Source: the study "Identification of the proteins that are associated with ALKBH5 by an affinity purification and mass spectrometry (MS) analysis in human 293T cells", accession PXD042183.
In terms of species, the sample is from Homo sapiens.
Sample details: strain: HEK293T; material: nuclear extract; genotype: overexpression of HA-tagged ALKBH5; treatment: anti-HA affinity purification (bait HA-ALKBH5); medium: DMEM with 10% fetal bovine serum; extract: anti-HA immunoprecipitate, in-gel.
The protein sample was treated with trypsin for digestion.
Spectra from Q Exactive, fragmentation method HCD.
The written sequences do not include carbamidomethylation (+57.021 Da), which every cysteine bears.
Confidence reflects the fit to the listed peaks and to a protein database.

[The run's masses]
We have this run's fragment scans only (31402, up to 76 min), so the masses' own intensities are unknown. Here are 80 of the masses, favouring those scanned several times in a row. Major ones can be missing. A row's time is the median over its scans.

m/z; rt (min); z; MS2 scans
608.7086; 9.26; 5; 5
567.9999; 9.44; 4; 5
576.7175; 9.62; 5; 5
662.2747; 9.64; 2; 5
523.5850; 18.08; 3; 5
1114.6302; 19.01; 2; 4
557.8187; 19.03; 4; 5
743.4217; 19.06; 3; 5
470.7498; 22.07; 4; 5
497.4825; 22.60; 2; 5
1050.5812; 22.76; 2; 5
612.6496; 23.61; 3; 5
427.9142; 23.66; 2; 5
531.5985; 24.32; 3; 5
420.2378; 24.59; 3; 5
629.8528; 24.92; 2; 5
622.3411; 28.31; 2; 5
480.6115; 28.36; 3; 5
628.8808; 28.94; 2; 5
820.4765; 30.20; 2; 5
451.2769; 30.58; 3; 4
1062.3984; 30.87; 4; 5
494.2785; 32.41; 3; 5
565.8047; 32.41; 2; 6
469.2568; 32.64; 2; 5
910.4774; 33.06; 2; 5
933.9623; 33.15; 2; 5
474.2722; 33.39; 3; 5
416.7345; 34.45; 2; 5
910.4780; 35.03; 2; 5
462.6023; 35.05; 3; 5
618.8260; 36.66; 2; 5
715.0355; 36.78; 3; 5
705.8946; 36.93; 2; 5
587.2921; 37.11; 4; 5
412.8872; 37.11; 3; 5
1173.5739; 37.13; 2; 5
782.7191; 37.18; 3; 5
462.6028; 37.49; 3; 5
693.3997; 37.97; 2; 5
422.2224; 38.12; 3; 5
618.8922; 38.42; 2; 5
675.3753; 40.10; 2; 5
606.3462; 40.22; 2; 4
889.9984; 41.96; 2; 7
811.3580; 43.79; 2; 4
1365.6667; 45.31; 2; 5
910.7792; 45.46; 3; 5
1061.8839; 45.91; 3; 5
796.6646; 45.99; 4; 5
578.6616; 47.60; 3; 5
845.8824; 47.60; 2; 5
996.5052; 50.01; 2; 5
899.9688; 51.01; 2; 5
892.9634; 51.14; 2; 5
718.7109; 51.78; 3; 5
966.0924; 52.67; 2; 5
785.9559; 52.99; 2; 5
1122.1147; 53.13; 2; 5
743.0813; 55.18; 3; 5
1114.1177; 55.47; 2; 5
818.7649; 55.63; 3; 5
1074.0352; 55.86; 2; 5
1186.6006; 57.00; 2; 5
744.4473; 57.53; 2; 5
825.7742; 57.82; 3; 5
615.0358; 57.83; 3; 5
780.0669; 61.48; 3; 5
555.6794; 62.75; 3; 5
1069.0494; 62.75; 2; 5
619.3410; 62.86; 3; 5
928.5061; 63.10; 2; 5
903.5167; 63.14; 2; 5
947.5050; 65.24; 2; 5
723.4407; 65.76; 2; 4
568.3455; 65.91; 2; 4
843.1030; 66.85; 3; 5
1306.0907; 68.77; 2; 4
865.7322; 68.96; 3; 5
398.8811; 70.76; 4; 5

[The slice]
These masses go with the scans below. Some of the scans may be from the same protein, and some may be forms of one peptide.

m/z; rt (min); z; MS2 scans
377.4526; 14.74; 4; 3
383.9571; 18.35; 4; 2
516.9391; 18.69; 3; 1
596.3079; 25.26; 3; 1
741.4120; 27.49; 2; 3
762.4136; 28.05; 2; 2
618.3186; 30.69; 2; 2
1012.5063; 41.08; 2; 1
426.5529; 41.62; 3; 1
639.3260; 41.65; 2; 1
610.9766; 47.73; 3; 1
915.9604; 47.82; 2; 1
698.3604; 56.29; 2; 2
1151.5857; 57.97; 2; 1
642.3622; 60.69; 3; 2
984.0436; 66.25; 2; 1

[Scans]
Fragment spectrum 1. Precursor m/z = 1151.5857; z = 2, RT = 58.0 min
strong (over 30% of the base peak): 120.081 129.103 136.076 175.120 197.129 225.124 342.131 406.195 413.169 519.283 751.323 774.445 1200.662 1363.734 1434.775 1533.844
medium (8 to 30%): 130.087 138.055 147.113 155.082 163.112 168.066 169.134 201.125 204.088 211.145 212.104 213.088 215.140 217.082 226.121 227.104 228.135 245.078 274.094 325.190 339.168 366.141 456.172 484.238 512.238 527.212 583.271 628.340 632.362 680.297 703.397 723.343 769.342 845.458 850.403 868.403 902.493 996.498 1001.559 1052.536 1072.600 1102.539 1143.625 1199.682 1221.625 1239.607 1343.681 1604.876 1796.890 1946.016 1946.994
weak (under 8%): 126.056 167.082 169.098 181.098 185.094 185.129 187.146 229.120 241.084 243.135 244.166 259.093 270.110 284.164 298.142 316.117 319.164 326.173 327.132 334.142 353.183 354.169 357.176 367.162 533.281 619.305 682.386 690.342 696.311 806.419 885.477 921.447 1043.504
Sequence: [+42.0106]-SINPDEAVAYGAAVQAAILSGDK - less likely
Labelled peaks: internal PDEA at 413.169, y13 at 1200.662, internal PDE at 342.131, y14 at 1363.734, y15 at 1434.775, b7-H2O at 751.323, y5 at 519.283, y1-H2O at 129.103, y16 at 1533.844, Imm-Y at 136.076, b2-H2O at 225.124, y4 at 406.195, y8 at 774.445, internal PDEAV at 512.238, y9 at 902.493, y6 at 632.362, y11 at 1072.600, y1 at 147.113, b6-H2O at 680.297, a2 at 215.140, internal LS at 201.125, internal PD at 213.088, y10 at 1001.559, y7 at 703.397, b8-H2O at 850.403, b3-H2O at 339.168, internal NP at 212.104, internal IN at 228.135, internal NPDE at 456.172, y17 at 1604.876, internal PDEAVA at 583.271, y1-NH3 at 130.087, b7 at 769.342, internal DE at 245.078, y20 at 1946.016, y12 at 1143.625, b8 at 868.403, internal INP at 325.190, internal DE-CO at 217.082, internal DEA at 316.117, y3 at 319.164, b3 at 357.176, internal NPD at 327.132, b9-H2O at 921.447, y9-NH3 at 885.477, internal PD-CO at 185.094, b2 at 243.135, internal AI at 185.129

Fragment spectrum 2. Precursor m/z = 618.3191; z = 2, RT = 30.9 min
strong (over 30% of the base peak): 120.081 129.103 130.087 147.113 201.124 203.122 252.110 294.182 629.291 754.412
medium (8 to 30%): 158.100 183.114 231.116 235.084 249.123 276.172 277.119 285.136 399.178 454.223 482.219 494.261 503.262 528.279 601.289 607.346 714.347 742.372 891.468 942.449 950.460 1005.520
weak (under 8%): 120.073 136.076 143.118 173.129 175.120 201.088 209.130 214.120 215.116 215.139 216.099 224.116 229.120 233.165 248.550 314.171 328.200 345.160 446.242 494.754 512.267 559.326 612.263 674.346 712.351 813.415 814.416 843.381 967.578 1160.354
Sequence: MVNHFIAEFK - almost certain
Labelled peaks: Imm-F at 120.081, a2 at 203.122, y2 at 294.182, y1 at 147.113, y1-H2O at 129.103, b5 at 629.291, internal NH at 252.110, y1-NH3 at 130.087, y6 at 754.412, internal NHF at 399.178, y4 at 494.261, b2 at 231.116, a4 at 454.223, y5 at 607.346, b4 at 482.219, a5 at 601.289, b6 at 742.372, b8 at 942.449, y8 at 1005.520, y7 at 891.468, y8²⁺ at 503.262, y2-H2O at 276.172, internal HF at 285.136, internal EF at 277.119, internal EF-CO at 249.123, internal AE at 201.088, internal NH-CO at 224.116, y7²⁺ at 446.242, b5-NH3 at 612.263, b7 at 813.415, b3 at 345.160, internal VN at 214.120, y8-NH3²⁺ at 494.754, internal IAE at 314.171

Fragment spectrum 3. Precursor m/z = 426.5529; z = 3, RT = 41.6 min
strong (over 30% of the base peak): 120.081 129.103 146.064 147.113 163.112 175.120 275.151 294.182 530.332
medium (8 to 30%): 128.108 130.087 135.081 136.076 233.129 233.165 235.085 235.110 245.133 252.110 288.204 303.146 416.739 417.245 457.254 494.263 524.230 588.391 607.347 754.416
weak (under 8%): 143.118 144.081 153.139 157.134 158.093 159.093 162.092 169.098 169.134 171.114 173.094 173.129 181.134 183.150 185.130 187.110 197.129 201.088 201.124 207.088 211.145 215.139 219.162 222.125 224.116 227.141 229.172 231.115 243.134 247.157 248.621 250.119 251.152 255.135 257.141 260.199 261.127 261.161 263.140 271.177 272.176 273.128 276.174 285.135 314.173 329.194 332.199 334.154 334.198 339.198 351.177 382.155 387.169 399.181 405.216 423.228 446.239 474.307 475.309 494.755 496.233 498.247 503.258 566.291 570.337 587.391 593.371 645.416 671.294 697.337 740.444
Against scan 2, the neutral mass is about 42.01 Da heavier. Recurring here: that scan's y1, y2, y4, y5, y6, y7²⁺ and y8²⁺. Moved by the same mass: that scan's b2 to 273.128, b3 to 387.169, b4 to 524.230, b5 to 671.294.
Sequence: [+26.0157]-M[+15.9949]VNHFIAEFK - highly likely
Labelled peaks: Imm-F at 120.081, a1 at 146.064, y2 at 294.182, y1-H2O at 129.103, y1 at 147.113, y1-NH3 at 130.087, y4 at 494.263, y5 at 607.347, b4 at 524.230, y6 at 754.416, a2 at 245.133, y3-H2O at 405.216, y7²⁺ at 446.239, internal VNH at 351.177, internal NHF at 399.181, y2-H2O at 276.174, b2 at 273.128, a4 at 496.233, internal IAE at 314.173, b3 at 387.169, b5 at 671.294, y8²⁺ at 503.258, internal FIA at 332.199, internal VNHF at 498.247, y3 at 423.228, y8-NH3²⁺ at 494.755

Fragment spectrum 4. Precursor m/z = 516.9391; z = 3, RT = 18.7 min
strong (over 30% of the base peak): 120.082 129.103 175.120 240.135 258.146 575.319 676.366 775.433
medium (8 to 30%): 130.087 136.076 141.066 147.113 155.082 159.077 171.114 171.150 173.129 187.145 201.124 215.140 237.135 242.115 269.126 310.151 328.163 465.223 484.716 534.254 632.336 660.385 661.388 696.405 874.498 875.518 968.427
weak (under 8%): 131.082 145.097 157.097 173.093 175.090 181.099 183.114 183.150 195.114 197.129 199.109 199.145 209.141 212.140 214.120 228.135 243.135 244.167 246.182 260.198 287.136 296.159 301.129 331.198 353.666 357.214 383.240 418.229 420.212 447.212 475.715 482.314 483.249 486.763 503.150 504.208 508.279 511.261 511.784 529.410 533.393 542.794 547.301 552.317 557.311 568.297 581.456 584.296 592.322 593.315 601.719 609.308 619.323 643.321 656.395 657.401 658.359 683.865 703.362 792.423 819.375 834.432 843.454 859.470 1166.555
Sequence: no confident match

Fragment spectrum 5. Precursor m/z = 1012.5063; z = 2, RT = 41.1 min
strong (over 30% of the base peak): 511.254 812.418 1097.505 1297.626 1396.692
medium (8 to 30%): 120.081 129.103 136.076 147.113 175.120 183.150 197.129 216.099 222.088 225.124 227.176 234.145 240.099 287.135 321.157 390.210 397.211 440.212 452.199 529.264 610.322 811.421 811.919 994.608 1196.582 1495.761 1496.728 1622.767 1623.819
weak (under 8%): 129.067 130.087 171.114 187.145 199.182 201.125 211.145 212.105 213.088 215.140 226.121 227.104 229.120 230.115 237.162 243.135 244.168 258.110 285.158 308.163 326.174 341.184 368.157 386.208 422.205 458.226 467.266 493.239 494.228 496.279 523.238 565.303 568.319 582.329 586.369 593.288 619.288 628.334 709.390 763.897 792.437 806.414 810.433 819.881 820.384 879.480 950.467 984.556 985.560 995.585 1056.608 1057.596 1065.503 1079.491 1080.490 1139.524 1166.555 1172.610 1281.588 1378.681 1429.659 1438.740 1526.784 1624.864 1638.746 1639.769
Sequence: [+42.0106]-TVTNAVVTVPAYFNDSQR - more likely than not
Labelled peaks: y9 at 1097.505, b5-H2O at 511.254, y12 at 1396.692, y11 at 1297.626, b6-H2O at 610.322, b5 at 529.264, y1 at 175.120, y3 at 390.210, b2-H2O at 225.124, y13 at 1495.761, y10 at 1196.582, internal VP at 197.129, Imm-Y at 136.076, internal TNA at 287.135, Imm-F at 120.081, internal TN at 216.099, b4-H2O at 440.212, b8-NH3 at 811.421, b6 at 628.334, b3-H2O at 326.174, y9-NH3 at 1080.490, internal VTNA at 386.208, a2 at 215.140, internal VT at 201.125, y5 at 619.288, y9-H2O at 1079.491, internal AV at 171.114, b8-H2O at 810.433, internal NAV at 285.158, b2 at 243.135, y12-H2O at 1378.681, b7-H2O at 709.390, b4 at 458.226

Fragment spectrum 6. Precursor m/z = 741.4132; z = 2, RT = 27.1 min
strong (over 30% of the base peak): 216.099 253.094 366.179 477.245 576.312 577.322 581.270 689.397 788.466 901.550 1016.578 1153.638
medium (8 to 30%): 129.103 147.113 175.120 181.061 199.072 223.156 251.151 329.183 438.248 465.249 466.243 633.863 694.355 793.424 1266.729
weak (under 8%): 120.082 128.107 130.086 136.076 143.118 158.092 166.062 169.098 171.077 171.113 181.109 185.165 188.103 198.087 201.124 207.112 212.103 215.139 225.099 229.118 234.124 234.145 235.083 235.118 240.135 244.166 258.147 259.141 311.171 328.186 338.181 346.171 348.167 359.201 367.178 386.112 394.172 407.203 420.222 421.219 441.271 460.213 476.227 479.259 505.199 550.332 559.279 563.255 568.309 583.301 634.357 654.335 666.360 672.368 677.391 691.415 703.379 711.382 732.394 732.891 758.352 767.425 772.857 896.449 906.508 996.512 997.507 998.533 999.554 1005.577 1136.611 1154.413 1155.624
Sequence: SQIHDIVLVGGSTR - almost certain
Labelled peaks: y10 at 1016.578, b2 at 216.099, y8 at 788.466, y11 at 1153.638, y9 at 901.550, y11²⁺ at 577.322, y7 at 689.397, b5 at 581.270, y5 at 477.245, internal HD at 253.094, y6 at 576.312, internal IHD at 366.179, b6 at 694.355, b4 at 466.243, y1 at 175.120, internal IH at 251.151, y12 at 1266.729, a4 at 438.248, internal HDIV at 465.249, b7 at 793.424, b3 at 329.183, y12²⁺ at 633.863, internal IH-CO at 223.156, b2-NH3 at 199.072, b8 at 906.508, y4 at 420.222, a6 at 666.360, y5-NH3 at 460.213, internal DI-CO at 201.124, y1-NH3 at 158.092, internal DIV at 328.186, b2-H2O at 198.087, a2 at 188.103, y10-NH3 at 999.554, b3-H2O at 311.171, precursor-NH3²⁺ at 732.891, b9 at 1005.577, b5-H2O at 563.255, internal DI at 229.118, y2-NH3 at 259.141, y11-NH3 at 1136.611, internal HD-CO at 225.099, y3-NH3 at 346.171, internal DIVL at 441.271, y7-NH3 at 672.368

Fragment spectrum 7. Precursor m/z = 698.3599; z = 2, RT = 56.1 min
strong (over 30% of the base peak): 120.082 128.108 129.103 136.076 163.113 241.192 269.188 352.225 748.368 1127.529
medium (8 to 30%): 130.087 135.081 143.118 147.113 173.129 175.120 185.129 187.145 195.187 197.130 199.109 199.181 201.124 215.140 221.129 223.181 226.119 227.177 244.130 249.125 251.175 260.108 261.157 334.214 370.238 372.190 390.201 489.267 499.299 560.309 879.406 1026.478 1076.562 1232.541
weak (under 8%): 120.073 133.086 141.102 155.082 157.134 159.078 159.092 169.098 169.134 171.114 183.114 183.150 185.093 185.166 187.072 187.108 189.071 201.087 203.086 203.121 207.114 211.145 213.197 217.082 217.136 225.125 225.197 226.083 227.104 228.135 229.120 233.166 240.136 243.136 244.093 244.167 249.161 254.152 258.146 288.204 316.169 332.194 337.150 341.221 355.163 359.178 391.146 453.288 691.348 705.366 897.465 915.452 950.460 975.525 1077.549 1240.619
Sequence: [+42.0106]-LLTFMGMAVENK - highly likely
Labelled peaks: a1 at 128.108, a2 at 241.192, Imm-F at 120.082, b2 at 269.188, y7 at 748.368, b3-H2O at 352.225, y1-H2O at 129.103, y10 at 1127.529, y2 at 261.157, y8 at 879.406, y9 at 1026.478, y1 at 147.113, y3-H2O at 372.190, y3 at 390.201, y5 at 560.309, internal VE-CO at 201.124, y4 at 489.267, internal TF-CO at 221.129, b3 at 370.238, y1-NH3 at 130.087, b2-H2O at 251.175, internal LT-H2O at 197.130, internal TF at 249.125, y2-NH3 at 244.130, internal LT at 215.140, internal GMA at 260.108, b4-H2O at 499.299, internal LT-CO at 187.145, internal AV-CO at 143.118, internal VE at 229.120, internal AV at 171.114, y6 at 691.348, b6 at 705.366, internal MG at 189.071, internal GMAV at 359.178, internal MA at 203.086, internal EN at 244.093, internal MGMA at 391.146, internal EN-H2O at 226.083, y11 at 1240.619

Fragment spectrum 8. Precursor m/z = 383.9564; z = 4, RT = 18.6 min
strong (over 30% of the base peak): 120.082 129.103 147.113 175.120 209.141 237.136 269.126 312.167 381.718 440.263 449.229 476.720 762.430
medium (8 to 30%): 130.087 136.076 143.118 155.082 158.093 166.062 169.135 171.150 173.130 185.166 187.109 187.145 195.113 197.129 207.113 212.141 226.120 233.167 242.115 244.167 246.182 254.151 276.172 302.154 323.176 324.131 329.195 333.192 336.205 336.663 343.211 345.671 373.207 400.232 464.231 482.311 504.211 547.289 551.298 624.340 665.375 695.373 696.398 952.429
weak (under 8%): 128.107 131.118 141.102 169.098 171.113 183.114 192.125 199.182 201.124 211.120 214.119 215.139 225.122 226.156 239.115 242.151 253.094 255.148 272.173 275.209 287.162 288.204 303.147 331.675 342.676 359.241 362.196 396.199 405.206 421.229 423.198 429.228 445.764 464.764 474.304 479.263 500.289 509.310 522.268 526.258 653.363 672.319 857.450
Sequence: [+26.0157]-ERHPGSFDVVHVK - more likely than not
Labelled peaks: y1-H2O at 129.103, Imm-F at 120.082, b8²⁺ at 476.720, b3 at 449.229, y1 at 147.113, b2 at 312.167, y1-NH3 at 130.087, internal PGSFD at 504.211, internal VVH at 336.205, y2 at 246.182, y4 at 482.311, b8 at 952.429, b6-H2O²⁺ at 336.663, b5²⁺ at 302.154, b6²⁺ at 345.671, internal PGS at 242.115, a3 at 421.229, y3²⁺ at 192.125, b9²⁺ at 526.258, y10³⁺ at 362.196, b6-H2O at 672.319

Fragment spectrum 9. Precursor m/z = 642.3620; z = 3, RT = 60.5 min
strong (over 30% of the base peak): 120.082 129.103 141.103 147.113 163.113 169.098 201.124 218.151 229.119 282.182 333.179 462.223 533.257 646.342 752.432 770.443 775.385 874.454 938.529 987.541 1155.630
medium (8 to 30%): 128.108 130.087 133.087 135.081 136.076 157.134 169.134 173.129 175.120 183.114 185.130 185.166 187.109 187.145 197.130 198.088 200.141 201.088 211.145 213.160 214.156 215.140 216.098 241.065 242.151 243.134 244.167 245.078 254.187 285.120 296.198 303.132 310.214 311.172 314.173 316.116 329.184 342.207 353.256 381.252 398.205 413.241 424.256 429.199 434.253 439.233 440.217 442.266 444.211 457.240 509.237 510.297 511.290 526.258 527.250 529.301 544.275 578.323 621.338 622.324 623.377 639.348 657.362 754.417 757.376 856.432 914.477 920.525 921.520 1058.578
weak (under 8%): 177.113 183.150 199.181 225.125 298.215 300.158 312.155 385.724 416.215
Sequence: QLSQSLLPAIVELAEDAK - almost certain
Labelled peaks: internal PA at 169.098, y7 at 775.385, y8 at 874.454, y5 at 533.257, y6 at 646.342, y2 at 218.151, internal LPA at 282.182, y11 at 1155.630, y2-NH3 at 201.124, b7 at 770.443, internal PA-CO at 141.103, y9 at 987.541, b7-H2O at 752.432, internal VE at 229.119, y1-H2O at 129.103, y3 at 333.179, y4 at 462.223, y1 at 147.113, b9 at 938.529, b6 at 657.362, b6-H2O at 639.348, y10 at 1058.578, y11²⁺ at 578.323, b3-H2O at 311.172, b3 at 329.184, b2 at 242.151, internal EL-CO at 215.140, y1-NH3 at 130.087, b5 at 544.275, internal AED at 316.116, internal PAIV at 381.252, y7-H2O at 757.376, a2 at 214.156, internal SQ at 216.098, b5-NH3 at 527.250, internal EL at 243.134, internal SQ-H2O at 198.088, internal PAIVE at 510.297, internal IV-CO at 185.166, internal IVE at 342.207, internal IV at 213.160, y4-H2O at 444.211, internal AI at 185.130, internal SQS-H2O at 285.120, internal AI-CO at 157.134, b4-H2O at 439.233, y2-H2O at 200.141, b9-H2O at 920.525, internal ELA at 314.173, b4 at 457.240, internal SQS at 303.132, internal ED at 245.078, internal PAIVEL at 623.377, internal AE at 201.088, internal LP at 211.145, b4-NH3 at 440.217, internal LAED at 429.199, internal QSLL at 442.266, internal AIVE at 413.241, internal LSQS at 416.215, b3-NH3 at 312.155, internal LP-CO at 183.150, b2-NH3 at 225.125

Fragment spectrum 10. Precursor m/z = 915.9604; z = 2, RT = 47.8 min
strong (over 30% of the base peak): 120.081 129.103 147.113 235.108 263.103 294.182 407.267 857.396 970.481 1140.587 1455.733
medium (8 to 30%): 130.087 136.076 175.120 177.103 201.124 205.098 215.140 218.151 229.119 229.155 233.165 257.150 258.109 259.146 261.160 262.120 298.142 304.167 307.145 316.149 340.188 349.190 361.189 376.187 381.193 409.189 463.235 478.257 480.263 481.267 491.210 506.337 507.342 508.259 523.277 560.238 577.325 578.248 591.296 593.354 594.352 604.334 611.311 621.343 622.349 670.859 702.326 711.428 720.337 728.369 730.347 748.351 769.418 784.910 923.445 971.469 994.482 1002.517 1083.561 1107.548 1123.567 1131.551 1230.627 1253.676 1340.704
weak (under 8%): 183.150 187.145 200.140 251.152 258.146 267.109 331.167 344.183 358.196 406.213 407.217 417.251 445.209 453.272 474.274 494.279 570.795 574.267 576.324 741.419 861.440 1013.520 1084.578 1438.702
Sequence: DFIDSLGLLHEQNMAK - almost certain
Labelled peaks: a2 at 235.108, b2 at 263.103, y10 at 1140.587, y7 at 857.396, Imm-F at 120.081, y1 at 147.113, y1-H2O at 129.103, y13 at 1455.733, y8 at 970.481, y6 at 720.337, b3 at 376.187, y1-NH3 at 130.087, y2 at 218.151, y11 at 1253.676, y12 at 1340.704, y5 at 591.296, y4 at 463.235, b5 at 578.248, internal EQ at 258.109, b5-H2O at 560.238, y9 at 1083.561, y2-NH3 at 201.124, internal IDS-H2O at 298.142, b7 at 748.351, internal IDS at 316.149, internal ID at 229.119, internal FI-CO at 233.165, b4 at 491.210, y13²⁺ at 728.369, y10-NH3 at 1123.567, y6-H2O at 702.326, y12²⁺ at 670.859, internal FI at 261.160, y3 at 349.190, y14²⁺ at 784.910, b7-H2O at 730.347, y2-H2O at 200.140, internal SLG at 258.146, y13-NH3 at 1438.702, internal HE at 267.109, y5-NH3 at 574.267, b8 at 861.440, internal LH at 251.152, y10²⁺ at 570.795

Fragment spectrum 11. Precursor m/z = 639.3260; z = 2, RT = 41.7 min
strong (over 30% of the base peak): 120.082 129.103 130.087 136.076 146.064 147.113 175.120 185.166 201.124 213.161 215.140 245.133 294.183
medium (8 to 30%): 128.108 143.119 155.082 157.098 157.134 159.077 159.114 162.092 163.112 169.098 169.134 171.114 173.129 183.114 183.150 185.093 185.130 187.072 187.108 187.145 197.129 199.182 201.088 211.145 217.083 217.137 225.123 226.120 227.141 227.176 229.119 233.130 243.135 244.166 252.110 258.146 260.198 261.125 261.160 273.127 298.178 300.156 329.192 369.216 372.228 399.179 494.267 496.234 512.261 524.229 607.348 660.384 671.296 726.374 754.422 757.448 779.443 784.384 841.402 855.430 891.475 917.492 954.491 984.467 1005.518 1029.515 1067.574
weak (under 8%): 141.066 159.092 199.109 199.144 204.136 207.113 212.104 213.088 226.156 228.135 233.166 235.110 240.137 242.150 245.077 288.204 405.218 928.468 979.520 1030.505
The same neutral mass as scan 3, in a different charge state and at about the same time. The peaks in common include that scan's b2, b4, b5, y1, y2, y4, y5 and y6.
Sequence: [+26.0157]-M[+15.9949]VNHFIAEFK - more likely than not
Labelled peaks: Imm-F at 120.082, y1-H2O at 129.103, y1 at 147.113, y2 at 294.183, a1 at 146.064, y1-NH3 at 130.087, a2 at 245.133, b5 at 671.296, b4 at 524.229, y8 at 1005.518, y6 at 754.422, y4 at 494.267, internal NHF at 399.179, internal NHFI at 512.261, y7 at 891.475, b6 at 784.384, y5 at 607.348, a4 at 496.234, b2 at 273.127, b7 at 855.430, b8 at 984.467, y3-H2O at 405.218

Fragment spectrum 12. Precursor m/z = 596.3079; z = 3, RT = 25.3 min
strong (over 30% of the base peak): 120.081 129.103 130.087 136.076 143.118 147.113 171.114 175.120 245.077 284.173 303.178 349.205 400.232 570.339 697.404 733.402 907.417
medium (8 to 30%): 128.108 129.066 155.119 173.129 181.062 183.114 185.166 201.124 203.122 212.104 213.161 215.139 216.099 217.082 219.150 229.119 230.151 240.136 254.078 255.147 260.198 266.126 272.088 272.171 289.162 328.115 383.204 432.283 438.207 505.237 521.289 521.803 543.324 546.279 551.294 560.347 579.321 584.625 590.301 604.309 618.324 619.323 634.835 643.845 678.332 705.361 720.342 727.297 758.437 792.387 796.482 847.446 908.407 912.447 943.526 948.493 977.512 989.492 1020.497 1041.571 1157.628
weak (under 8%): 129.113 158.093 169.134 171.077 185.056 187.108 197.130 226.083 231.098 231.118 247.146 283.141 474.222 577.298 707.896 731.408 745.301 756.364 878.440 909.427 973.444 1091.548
Sequence: [+42.0106]-NDTKEDVFVHQTAIK - highly likely
Labelled peaks: y1-H2O at 129.103, Imm-F at 120.081, y1 at 147.113, y1-NH3 at 130.087, y6 at 697.404, y6²⁺ at 349.205, y5-NH3 at 543.324, b2-H2O at 254.078, y7 at 796.482, y5 at 560.347, precursor-H2O³⁺ at 590.301, y9²⁺ at 521.803, y2 at 260.198, y8 at 943.526, y11²⁺ at 643.845, y4 at 432.283, y10²⁺ at 579.321, a1 at 129.066, y11-H2O²⁺ at 634.835, b2 at 272.088, b6-H2O at 727.297, y10 at 1157.628, y12²⁺ at 707.896, b8-H2O at 973.444, b6 at 745.301, internal DTKE at 474.222

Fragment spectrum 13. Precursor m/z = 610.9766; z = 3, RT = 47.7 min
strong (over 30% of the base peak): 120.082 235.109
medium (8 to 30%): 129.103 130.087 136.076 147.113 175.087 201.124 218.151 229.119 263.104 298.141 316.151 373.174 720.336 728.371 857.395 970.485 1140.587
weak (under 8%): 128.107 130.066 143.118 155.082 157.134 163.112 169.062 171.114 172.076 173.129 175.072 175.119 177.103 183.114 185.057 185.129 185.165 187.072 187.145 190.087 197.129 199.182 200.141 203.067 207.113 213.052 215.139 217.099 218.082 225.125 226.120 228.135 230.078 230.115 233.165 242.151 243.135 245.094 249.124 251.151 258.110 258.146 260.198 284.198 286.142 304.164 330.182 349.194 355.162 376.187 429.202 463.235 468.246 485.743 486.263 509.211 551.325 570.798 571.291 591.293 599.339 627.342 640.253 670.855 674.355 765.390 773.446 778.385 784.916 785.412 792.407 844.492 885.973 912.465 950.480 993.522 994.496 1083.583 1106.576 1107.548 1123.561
Same neutral mass as scan 10, at another charge and at about the same time. The peaks in common include scan 10's y6, y7, y8, y10, y10²⁺, y12²⁺, y13²⁺ and y14²⁺.
Sequence: DFIDSLGLLHEQNMAK - almost certain
Labelled peaks: a2 at 235.109, Imm-F at 120.082, b2 at 263.104, y7 at 857.395, y1-H2O at 129.103, y1 at 147.113, y2-NH3 at 201.124, y8 at 970.485, y10 at 1140.587, y13²⁺ at 728.371, y2 at 218.151, internal DSLG at 373.174, internal ID at 229.119, y1-NH3 at 130.087, y6 at 720.336, internal IDS at 316.151, internal IDS-H2O at 298.141, y10²⁺ at 570.798, y14²⁺ M+1 at 785.412, y12²⁺ at 670.855, internal SLG at 258.146, internal EQ at 258.110, y7²⁺ at 429.202, y14²⁺ at 784.916, y5 at 591.293, y11²⁺ at 627.342, y3 at 349.194, y2-H2O at 200.141, b3 at 376.187, internal DS at 203.067, internal LG at 171.114, y4 at 463.235, y8²⁺ at 485.743, internal LG-CO at 143.118, internal LGL at 284.198, b2-H2O at 245.094, internal EQ-CO at 230.115, internal DS-H2O at 185.057, internal DS-CO at 175.072, internal LH at 251.151, y10-NH3 at 1123.561, internal HEQN at 509.211

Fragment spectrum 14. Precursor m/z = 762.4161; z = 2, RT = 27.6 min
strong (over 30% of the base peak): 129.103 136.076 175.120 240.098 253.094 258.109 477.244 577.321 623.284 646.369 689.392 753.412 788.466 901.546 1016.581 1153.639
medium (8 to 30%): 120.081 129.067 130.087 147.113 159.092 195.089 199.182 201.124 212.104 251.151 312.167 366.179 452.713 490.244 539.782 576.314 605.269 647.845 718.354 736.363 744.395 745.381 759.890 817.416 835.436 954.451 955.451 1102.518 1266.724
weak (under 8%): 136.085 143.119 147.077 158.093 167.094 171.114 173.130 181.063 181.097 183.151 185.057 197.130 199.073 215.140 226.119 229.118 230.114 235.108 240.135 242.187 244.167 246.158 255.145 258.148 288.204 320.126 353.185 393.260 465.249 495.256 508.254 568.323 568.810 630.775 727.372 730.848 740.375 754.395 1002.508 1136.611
Relative to scan 6, this peptide measures about 42.01 Da heavier. The peaks in common include scan 6's y6, y7, y8, y9, y10, y11, y11²⁺ and y12. Moved by the same mass: scan 6's b2 to 258.109, b4 to 508.254, b5 to 623.284, b6 to 736.363, b7 to 835.436.
Sequence: [+42.0106]-SQIHDIVLVGGSTR - highly likely
Labelled peaks: y10 at 1016.581, b2-H2O at 240.098, y8 at 788.466, y11 at 1153.639, y11²⁺ at 577.321, y9 at 901.546, precursor-H2O²⁺ at 753.412, y7 at 689.392, y5 at 477.244, b2 at 258.109, y1 at 175.120, internal HD at 253.094, b5 at 623.284, y6 at 576.314, b5-H2O at 605.269, y12 at 1266.724, internal IHD at 366.179, b7 at 835.436, b6-H2O at 718.354, b7-H2O at 817.416, b6 at 736.363, b4-H2O at 490.244, internal IH at 251.151, internal DI-CO at 201.124, y11-NH3 at 1136.611, y11-H2O²⁺ at 568.323, b3-H2O at 353.185, internal HDIV at 465.249, y11-NH3²⁺ at 568.810, b4 at 508.254, a2 at 230.114, y1-NH3 at 158.093, internal DI at 229.118

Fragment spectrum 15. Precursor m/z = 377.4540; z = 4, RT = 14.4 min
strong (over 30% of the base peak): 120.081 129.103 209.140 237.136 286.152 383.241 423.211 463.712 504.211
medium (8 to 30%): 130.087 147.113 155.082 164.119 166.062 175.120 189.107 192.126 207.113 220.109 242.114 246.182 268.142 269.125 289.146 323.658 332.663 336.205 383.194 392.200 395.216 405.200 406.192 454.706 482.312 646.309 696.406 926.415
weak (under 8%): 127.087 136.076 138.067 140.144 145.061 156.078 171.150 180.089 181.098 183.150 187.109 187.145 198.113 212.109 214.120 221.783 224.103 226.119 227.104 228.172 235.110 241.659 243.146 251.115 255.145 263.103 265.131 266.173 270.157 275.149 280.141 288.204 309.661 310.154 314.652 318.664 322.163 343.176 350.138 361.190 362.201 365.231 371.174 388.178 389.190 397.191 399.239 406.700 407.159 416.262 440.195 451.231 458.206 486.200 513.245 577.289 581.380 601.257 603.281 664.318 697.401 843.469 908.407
Sequence: ERHPGSFDVVHVK - almost certain
Labelled peaks: internal VH at 237.136, b8²⁺ at 463.712, b2 at 286.152, Imm-F at 120.081, b3 at 423.211, internal VH-CO at 209.140, y3 at 383.241, internal PGSFD at 504.211, y1-H2O at 129.103, y4 at 482.312, b2-NH3 at 269.125, internal VVH at 336.205, y2 at 246.182, y1 at 147.113, b8-H2O²⁺ at 454.706, b8 at 926.415, b6²⁺ at 332.663, b6-H2O²⁺ at 323.658, y1-NH3 at 130.087, b2-H2O at 268.142, internal SF-CO at 207.113, b5²⁺ at 289.146, internal PGS at 242.114, b3-H2O at 405.200, a3 at 395.216, internal PG at 155.082, b6-H2O at 646.309, y3²⁺ at 192.126, y6 at 696.406, b7-H2O²⁺ at 397.191, y5 at 581.380, internal DVVH at 451.231, internal FD at 263.103, b5 at 577.289, internal PGS-H2O at 224.103, internal SF at 235.110, y10³⁺ at 362.201, b3²⁺ at 212.109, b9²⁺ at 513.245, b6 at 664.318, internal SFD at 350.138, y4²⁺ at 241.659, internal PG-CO at 127.087, y2-H2O at 228.172, b5-H2O²⁺ at 280.141, b8-H2O at 908.407, y3-H2O at 365.231, y7 at 843.469, internal GSFD at 407.159, internal GS at 145.061, internal PGSFDV at 603.281

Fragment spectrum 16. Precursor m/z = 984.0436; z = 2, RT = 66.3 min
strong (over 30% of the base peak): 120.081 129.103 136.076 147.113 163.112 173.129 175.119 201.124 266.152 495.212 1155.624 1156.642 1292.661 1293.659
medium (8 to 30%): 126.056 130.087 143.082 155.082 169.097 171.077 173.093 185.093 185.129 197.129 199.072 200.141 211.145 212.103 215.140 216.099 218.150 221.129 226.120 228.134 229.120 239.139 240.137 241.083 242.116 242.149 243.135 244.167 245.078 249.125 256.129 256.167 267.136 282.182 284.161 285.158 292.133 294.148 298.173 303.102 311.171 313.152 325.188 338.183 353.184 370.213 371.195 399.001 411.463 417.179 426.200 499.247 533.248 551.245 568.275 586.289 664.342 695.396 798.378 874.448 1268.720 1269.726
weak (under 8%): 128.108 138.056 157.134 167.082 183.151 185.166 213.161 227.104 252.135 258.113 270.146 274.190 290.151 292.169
Relative to scan 9, the neutral mass is about 42.01 Da heavier. The peaks in common include that scan's y1, y2, y5, y8 and y11. Shifted by that mass: scan 9's b2 to 284.161, b3 to 371.195, b4 to 499.247, b5 to 586.289.
Sequence: [+42.0106]-QLSQSLLPAIVELAEDAK - highly likely
Labelled peaks: y11 at 1155.624, y1 at 147.113, y2-NH3 at 201.124, y1-H2O at 129.103, b2-H2O at 266.152, b3-H2O at 353.184, internal LPA at 282.182, y1-NH3 at 130.087, y5 at 533.248, b5-H2O at 568.275, y12 at 1268.720, b2-NH3 at 267.136, b4 at 499.247, y8 at 874.448, b2 at 284.161, a2 at 256.167, y2 at 218.150, b3 at 371.195, b5 at 586.289, a1 at 143.082, b1 at 171.077, y2-H2O at 200.141

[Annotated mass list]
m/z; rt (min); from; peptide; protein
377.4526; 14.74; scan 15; ERHPGSFDVVHVK; RPS4X (or a close relative)
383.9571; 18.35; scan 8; [+26.0157]-ERHPGSFDVVHVK (uncertain); RPS4X (or a close relative), if the peptide is right
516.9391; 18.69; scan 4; unassigned; -
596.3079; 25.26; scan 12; [+42.0106]-NDTKEDVFVHQTAIK; YBX1 (or a close relative)
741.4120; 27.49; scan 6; SQIHDIVLVGGSTR; HSPA8
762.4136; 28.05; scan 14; [+42.0106]-SQIHDIVLVGGSTR; HSPA8
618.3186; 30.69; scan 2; MVNHFIAEFK; HSPA8
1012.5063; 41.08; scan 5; [+42.0106]-TVTNAVVTVPAYFNDSQR (uncertain); HSPA8, if the peptide is right
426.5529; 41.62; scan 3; [+26.0157]-M[+15.9949]VNHFIAEFK; HSPA8
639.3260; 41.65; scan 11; [+26.0157]-M[+15.9949]VNHFIAEFK (uncertain); HSPA8, if the peptide is right
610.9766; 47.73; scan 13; DFIDSLGLLHEQNMAK; EIF3M
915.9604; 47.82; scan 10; DFIDSLGLLHEQNMAK; EIF3M
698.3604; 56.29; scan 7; [+42.0106]-LLTFMGMAVENK; EIF3M
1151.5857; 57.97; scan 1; [+42.0106]-SINPDEAVAYGAAVQAAILSGDK (only a guess); HSPA8, if the peptide is right
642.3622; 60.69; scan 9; QLSQSLLPAIVELAEDAK; PPP2R1A (or a close relative)
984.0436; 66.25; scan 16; [+42.0106]-QLSQSLLPAIVELAEDAK; PPP2R1A (or a close relative)

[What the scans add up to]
- Scans 2, 3, 6 and 14: 2 peptides of Heat shock cognate 71 kDa protein (HSPA8, P11142). These scans cover residues 237-246 and 329-342 of its 646 residues. Scans 1, 5 and 11 may belong here too.
- Scans 7, 10 and 13: 2 peptides of Eukaryotic translation initiation factor 3 subunit M (EIF3M, Q7L2H7). These scans cover residues 261-276 and 279-290 of its 374 residues.